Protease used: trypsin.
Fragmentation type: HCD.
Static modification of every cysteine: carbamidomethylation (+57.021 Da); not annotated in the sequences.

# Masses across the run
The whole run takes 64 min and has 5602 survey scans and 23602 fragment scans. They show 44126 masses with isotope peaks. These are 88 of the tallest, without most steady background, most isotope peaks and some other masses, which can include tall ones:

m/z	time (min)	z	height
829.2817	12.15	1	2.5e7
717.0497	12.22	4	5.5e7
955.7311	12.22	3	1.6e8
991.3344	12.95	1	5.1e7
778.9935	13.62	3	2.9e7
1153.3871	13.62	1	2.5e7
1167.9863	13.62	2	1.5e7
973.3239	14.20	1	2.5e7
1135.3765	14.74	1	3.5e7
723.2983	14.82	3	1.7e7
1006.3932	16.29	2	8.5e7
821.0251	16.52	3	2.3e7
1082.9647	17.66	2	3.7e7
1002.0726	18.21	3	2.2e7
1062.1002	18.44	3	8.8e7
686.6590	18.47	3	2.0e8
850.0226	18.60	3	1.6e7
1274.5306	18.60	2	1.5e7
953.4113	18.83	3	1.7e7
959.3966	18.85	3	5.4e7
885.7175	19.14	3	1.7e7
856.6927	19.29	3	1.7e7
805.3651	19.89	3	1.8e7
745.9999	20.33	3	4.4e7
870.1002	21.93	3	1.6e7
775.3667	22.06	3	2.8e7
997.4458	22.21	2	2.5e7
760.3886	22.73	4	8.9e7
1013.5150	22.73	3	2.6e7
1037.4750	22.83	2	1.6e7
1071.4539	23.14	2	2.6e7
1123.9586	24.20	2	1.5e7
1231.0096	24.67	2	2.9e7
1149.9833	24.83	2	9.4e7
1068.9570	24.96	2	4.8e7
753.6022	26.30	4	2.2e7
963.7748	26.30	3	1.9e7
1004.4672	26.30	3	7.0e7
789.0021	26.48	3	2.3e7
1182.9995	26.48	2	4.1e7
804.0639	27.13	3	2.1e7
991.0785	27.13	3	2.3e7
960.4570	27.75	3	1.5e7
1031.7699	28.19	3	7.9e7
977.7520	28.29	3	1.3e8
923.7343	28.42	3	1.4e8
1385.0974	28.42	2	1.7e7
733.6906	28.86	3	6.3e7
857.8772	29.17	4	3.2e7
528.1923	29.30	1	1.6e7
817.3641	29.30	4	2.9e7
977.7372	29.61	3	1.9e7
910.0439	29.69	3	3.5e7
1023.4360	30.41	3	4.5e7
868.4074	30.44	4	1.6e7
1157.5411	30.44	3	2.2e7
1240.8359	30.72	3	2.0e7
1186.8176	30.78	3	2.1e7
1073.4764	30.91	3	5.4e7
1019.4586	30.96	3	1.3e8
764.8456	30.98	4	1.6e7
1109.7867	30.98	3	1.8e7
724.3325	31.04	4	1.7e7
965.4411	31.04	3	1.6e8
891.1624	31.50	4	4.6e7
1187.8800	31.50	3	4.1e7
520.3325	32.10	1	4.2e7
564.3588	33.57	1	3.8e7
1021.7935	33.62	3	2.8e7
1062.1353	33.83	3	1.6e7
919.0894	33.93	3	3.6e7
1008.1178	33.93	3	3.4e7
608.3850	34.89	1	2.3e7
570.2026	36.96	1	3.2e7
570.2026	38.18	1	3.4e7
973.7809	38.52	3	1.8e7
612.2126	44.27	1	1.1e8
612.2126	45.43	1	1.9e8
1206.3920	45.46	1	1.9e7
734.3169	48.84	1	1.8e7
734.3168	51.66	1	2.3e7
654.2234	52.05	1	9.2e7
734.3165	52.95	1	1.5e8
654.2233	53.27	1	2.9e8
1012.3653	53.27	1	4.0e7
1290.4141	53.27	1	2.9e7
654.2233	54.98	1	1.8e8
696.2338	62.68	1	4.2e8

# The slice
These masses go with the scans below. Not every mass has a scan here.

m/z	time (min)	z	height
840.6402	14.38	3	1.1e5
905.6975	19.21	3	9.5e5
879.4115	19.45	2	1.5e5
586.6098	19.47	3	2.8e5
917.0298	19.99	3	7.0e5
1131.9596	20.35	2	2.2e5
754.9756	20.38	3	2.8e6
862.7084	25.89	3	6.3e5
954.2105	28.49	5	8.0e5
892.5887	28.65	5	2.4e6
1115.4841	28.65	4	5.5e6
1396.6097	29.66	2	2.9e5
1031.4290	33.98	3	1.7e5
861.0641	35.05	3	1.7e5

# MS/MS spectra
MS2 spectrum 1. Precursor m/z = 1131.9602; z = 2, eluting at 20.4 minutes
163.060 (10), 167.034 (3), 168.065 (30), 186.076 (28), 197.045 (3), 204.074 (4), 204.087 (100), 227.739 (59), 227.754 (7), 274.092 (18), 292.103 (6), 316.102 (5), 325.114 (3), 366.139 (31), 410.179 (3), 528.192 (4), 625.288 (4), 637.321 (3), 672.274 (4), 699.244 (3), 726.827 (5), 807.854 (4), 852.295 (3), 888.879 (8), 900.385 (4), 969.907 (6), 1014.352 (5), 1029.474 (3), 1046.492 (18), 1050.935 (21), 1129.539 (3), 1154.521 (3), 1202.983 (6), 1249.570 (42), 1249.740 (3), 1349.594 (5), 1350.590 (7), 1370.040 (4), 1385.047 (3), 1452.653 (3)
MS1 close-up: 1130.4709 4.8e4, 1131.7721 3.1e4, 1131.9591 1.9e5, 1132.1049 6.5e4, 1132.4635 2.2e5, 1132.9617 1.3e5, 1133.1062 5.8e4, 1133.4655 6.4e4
ID: NGTHFDIDK carrying about 1216 Da of N-glycan of unsettled composition, 90%
Assigned peaks: 168.065: oxonium HexNAc-2H2O, 186.076: oxonium HexNAc-H2O, 204.087: oxonium HexNAc, 366.139: oxonium HexHexNAc, 410.179: b4, 528.192: oxonium Hex2HexNAc, 625.288: Y1^2, 637.321: y5, 672.274: b6, 726.827: Y2^2, 807.854: Y3^2, 888.879: Y4^2, 900.385: b8, 969.907: Y5^2, 1046.492: Y0, 1249.570: Y1, 1452.653: Y2

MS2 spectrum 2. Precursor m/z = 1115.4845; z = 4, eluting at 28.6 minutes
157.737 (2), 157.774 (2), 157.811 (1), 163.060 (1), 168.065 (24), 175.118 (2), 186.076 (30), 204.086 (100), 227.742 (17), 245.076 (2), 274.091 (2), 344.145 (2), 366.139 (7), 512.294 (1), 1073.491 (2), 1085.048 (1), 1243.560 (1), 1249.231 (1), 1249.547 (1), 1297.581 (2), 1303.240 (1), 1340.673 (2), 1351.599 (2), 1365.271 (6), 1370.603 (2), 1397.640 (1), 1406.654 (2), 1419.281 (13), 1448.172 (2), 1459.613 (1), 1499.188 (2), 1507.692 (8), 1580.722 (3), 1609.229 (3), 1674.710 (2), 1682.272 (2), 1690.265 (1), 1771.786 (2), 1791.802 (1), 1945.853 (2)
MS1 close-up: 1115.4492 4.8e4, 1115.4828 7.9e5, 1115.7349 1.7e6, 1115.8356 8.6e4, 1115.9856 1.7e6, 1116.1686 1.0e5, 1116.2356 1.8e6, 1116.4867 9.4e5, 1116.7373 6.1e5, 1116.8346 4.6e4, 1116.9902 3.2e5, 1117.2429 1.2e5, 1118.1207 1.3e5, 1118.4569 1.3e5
ID: EDVVFTCQVEHDSQPAITEN[+1647.6132]HTVR, 90%
Assigned peaks: 168.065: oxonium HexNAc-2H2O, 175.118: y1, 186.076: oxonium HexNAc-H2O, 204.086: oxonium HexNAc, 245.076: b2, 344.145: b3, 366.139: oxonium HexHexNAc, 512.294: y4, 1459.613: b12, 1507.692: Y1^2, 1580.722: Y1+Fuc^2, 1609.229: Y2^2, 1674.710: b14, 1682.272: Y2+Fuc^2, 1690.265: Y3^2

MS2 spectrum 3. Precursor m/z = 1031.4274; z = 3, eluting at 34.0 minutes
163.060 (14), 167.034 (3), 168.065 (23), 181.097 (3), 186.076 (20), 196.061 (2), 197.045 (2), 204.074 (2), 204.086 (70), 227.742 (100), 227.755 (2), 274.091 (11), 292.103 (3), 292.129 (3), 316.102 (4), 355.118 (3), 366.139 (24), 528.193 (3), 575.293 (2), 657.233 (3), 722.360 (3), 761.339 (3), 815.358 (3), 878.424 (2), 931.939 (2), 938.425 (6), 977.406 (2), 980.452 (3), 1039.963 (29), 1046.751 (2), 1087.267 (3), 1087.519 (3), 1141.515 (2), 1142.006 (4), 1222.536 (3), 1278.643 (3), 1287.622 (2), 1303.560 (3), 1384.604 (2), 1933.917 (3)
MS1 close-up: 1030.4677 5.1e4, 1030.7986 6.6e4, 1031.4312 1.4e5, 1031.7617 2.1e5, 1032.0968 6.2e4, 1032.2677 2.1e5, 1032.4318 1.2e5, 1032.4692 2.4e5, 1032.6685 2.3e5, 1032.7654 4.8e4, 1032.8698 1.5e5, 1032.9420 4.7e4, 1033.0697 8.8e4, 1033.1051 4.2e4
ID: CGHNESELQVFWVDR with an N-glycan of about 1216 Da, composition not settled, 90%
Assigned peaks: 168.065: oxonium HexNAc-2H2O, 186.076: oxonium HexNAc-H2O, 204.086: oxonium HexNAc, 355.118: b3, 366.139: oxonium HexHexNAc, 528.193: oxonium Hex2HexNAc, 575.293: y4, 722.360: y5, 761.339: Y2^3, 815.358: Y3^3, 938.425: Y0^2, 1039.963: Y1^2, 1141.515: Y2^2, 1222.536: Y3^2, 1278.643: y10, 1303.560: Y4^2, 1384.604: Y5^2

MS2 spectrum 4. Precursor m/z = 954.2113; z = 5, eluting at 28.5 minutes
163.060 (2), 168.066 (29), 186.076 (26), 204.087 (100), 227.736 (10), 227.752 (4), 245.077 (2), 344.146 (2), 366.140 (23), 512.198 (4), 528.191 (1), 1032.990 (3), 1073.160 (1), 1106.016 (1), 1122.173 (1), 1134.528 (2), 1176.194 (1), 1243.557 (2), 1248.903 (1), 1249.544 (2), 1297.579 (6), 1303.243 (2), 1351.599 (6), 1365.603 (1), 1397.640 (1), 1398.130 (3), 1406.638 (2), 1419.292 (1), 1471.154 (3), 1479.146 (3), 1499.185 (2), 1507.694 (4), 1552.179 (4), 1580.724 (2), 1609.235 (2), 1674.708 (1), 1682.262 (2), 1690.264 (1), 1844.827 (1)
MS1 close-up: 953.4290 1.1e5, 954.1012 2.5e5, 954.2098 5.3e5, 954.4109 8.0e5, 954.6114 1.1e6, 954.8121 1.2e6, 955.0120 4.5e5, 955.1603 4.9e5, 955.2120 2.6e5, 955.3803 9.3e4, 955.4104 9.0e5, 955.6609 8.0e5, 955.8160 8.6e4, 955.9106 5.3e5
ID: none found

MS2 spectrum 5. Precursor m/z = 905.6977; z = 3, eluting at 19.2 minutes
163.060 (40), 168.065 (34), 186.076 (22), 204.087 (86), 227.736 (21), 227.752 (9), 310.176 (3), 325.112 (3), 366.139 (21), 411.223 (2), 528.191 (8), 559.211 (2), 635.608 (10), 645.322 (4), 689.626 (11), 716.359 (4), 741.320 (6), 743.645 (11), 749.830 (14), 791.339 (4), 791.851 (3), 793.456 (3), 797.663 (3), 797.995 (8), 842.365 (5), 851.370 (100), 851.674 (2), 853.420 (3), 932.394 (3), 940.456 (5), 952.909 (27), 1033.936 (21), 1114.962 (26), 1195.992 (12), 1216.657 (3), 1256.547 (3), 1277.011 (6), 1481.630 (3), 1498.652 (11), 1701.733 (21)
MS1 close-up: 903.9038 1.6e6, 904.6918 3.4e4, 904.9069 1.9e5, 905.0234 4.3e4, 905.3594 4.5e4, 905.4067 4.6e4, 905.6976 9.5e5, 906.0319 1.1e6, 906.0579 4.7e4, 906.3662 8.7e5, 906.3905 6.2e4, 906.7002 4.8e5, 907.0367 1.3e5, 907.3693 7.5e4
ID: SNNN[+1216.4229]ESHASFTYK, 90%
Assigned peaks: 168.065: oxonium HexNAc-2H2O, 186.076: oxonium HexNAc-H2O, 204.087: oxonium HexNAc, 310.176: y2, 366.139: oxonium HexHexNAc, 411.223: y3, 528.191: oxonium Hex2HexNAc, 559.211: b5, 635.608: Y2^3, 645.322: y5, 689.626: Y3^3, 716.359: y6, 743.645: Y4^3, 749.830: Y0^2, 797.663: Y5^3, 797.995: Y5^3 iso1, 851.370: Y1^2, 853.420: y7, 940.456: y8, 952.909: Y2^2, 1033.936: Y3^2, 1114.962: Y4^2, 1195.992: Y5^2, 1498.652: Y0, 1701.733: Y1

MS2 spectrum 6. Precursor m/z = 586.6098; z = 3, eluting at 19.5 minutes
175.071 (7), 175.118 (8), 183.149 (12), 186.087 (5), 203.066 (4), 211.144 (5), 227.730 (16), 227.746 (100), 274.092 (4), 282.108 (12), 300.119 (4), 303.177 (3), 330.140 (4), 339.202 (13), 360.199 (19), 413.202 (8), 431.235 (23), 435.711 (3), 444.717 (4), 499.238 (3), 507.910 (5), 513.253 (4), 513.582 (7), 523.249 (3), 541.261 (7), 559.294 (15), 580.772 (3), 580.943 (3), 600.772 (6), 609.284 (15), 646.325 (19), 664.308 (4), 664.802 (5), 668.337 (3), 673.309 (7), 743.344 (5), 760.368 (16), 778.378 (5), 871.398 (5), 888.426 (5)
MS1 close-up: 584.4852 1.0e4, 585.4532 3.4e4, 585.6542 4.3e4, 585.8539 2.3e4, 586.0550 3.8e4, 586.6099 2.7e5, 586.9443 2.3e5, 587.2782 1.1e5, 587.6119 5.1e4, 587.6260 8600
ID: DSPLQGSGQQNSQAGQR, 99%
Assigned peaks: 175.071: a2, 175.118: y1, 183.149: internal-PL-CO, 186.087: internal-QG, 203.066: b2, 211.144: internal-PL, 282.108: b3-H2O, 300.119: b3, 303.177: y2, 330.140: internal-QNS, 339.202: internal-PLQ, 360.199: y3, 413.202: b4, 431.235: y4, 435.711: y8-H2O^2, 444.717: y8^2, 523.249: b5-H2O, 541.261: b5, 559.294: y5, 580.772: y11^2, 600.772: y12-NH3^2, 609.284: y12^2, 646.325: y6, 664.308: y13-H2O^2, 664.802: y13-NH3^2, 673.309: y13^2, 743.344: y7-NH3, 760.368: y7, 778.378: y15^2, 871.398: y8-NH3, 888.426: y8

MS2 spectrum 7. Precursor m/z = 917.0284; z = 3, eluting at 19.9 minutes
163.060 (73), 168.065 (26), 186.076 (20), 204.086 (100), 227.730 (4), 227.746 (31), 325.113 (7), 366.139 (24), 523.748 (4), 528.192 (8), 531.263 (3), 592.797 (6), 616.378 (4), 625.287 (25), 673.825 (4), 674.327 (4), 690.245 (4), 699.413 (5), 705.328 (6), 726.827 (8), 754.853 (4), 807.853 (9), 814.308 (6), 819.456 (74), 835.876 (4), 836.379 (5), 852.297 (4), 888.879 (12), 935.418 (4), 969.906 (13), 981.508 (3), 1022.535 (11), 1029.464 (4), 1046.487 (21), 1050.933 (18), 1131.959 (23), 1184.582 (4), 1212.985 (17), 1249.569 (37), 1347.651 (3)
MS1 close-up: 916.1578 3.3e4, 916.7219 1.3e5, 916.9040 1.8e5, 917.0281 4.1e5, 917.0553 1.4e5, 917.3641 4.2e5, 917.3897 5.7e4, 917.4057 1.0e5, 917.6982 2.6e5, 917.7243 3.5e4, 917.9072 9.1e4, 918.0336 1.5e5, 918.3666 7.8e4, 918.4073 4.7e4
ID: no peptide assigned

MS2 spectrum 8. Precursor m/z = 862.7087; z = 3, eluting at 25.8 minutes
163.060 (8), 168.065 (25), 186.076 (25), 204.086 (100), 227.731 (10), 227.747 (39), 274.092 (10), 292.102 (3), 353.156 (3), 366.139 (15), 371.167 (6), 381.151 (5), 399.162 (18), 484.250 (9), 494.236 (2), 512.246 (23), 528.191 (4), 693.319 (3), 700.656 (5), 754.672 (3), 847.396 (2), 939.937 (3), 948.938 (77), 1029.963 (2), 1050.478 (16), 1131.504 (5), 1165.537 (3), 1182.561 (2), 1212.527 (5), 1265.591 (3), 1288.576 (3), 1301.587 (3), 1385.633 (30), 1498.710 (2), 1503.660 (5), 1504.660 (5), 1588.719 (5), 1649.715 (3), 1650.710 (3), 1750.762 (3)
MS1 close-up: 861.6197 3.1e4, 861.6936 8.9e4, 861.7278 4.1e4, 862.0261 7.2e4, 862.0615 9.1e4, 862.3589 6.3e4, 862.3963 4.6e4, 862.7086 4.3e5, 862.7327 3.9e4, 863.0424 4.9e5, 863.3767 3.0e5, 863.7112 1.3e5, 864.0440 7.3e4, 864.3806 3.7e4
ID: no reliable match

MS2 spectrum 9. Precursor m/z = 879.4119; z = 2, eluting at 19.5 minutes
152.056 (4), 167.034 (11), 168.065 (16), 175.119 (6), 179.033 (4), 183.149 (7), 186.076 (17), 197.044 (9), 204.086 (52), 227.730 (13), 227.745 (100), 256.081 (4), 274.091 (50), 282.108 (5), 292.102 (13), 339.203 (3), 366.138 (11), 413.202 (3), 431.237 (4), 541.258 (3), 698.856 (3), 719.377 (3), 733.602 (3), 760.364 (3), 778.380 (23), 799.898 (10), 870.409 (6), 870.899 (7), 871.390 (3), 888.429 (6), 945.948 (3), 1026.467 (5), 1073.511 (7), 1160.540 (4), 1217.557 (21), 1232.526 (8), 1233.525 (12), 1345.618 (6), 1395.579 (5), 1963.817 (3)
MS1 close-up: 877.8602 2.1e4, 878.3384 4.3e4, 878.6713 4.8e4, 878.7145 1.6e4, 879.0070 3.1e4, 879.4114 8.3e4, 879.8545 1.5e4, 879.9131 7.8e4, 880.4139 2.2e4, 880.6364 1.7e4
The same neutral mass as scan 6, at another charge and at about the same time. Shared peaks include scan 6's b4, b5, y1, y4, y7, y8 and y15^2.
ID: DSPLQGSGQQNSQAGQR, 99%
Assigned peaks: 175.119: y1, 282.108: b3-H2O, 339.203: internal-PLQ, 413.202: b4, 431.237: y4, 541.258: b5, 760.364: y7, 778.380: y15^2, 870.899: precursor-NH3^2, 871.390: y8-NH3, 888.429: y8, 1073.511: y10, 1160.540: y11, 1217.557: y12, 1345.618: y13

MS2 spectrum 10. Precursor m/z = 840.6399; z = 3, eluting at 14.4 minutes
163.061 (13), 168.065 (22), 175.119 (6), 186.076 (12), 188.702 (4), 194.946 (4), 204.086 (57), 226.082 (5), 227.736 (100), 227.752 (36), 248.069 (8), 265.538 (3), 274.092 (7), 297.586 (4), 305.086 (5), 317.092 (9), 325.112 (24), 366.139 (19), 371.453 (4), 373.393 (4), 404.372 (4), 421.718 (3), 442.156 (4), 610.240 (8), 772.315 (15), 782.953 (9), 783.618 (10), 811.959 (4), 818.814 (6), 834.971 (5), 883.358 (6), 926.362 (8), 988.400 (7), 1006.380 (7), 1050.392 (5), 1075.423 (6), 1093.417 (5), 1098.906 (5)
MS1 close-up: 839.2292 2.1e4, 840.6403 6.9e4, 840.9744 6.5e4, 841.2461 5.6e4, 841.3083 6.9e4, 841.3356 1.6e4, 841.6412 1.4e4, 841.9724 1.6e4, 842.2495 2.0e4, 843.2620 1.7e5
ID: SSCSSCSQSGSADGSSTN[+0.9840]GCNHER, 90%
Assigned peaks: 175.119: y1, 317.092: b3-H2O, 610.240: y11^2, 772.315: y6, 818.814: y16^2, 834.971: precursor-NH3^3, 926.362: y18^2, 988.400: y8, 1006.380: y19^2, 1075.423: y9, 1093.417: y21^2

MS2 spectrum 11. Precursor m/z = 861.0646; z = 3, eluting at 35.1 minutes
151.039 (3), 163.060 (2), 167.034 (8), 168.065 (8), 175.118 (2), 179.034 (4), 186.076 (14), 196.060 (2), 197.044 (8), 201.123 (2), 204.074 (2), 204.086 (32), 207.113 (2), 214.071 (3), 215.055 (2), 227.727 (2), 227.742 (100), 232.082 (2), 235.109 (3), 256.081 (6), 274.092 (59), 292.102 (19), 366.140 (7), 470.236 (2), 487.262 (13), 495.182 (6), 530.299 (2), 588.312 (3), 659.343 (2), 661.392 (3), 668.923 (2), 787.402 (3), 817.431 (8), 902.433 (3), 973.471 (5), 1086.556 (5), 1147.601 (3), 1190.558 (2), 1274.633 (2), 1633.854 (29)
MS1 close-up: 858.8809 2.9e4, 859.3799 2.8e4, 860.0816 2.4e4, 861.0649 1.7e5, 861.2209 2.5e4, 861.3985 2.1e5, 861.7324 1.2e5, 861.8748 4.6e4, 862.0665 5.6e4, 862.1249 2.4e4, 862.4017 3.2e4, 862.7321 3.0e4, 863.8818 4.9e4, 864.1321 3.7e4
ID: AYLTVLADQATPTNR with O-linked sugar of composition HexNAc1Hex1NeuAc2 (+947.323 Da); the site is not settled, 90%
Assigned peaks: 168.065: oxonium HexNAc-2H2O, 175.118: y1, 186.076: oxonium HexNAc-H2O, 201.123: internal-TV, 204.086: oxonium HexNAc, 207.113: a2, 235.109: b2, 274.092: oxonium NeuAc-H2O, 292.102: oxonium NeuAc, 366.140: oxonium HexHexNAc, 470.236: y4-NH3, 487.262: y4, 530.299: b5-H2O, 588.312: y5, 659.343: y6, 661.392: b6, 787.402: y7, 817.431: Y0^2, 902.433: y8, 973.471: y9, 1086.556: y10, 1147.601: b11, 1633.854: Y0

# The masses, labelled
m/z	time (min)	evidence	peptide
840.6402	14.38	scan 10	SSCSSCSQSGSADGSSTN[+0.9840]GCNHER
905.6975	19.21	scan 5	SNNN[+1216.4229]ESHASFTYK
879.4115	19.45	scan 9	DSPLQGSGQQNSQAGQR
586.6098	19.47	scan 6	DSPLQGSGQQNSQAGQR
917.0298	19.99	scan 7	unassigned
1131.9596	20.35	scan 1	NGTHFDIDK, glycosylated (about 1216 Da of glycan, composition uncertain)
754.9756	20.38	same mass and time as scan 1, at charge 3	NGTHFDIDK plus an N-glycan near 1216 Da; its composition is open
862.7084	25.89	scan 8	unassigned
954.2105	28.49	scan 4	unassigned
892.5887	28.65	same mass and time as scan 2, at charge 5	EDVVFTCQVEHDSQPAITEN[+1647.6132]HTVR
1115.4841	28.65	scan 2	EDVVFTCQVEHDSQPAITEN[+1647.6132]HTVR
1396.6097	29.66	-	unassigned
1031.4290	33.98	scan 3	CGHNESELQVFWVDR plus an N-glycan near 1216 Da; its composition is open
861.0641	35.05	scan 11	AYLTVLADQATPTNR + O-linked sugar of composition HexNAc1Hex1NeuAc2 (+947.323 Da) (site open)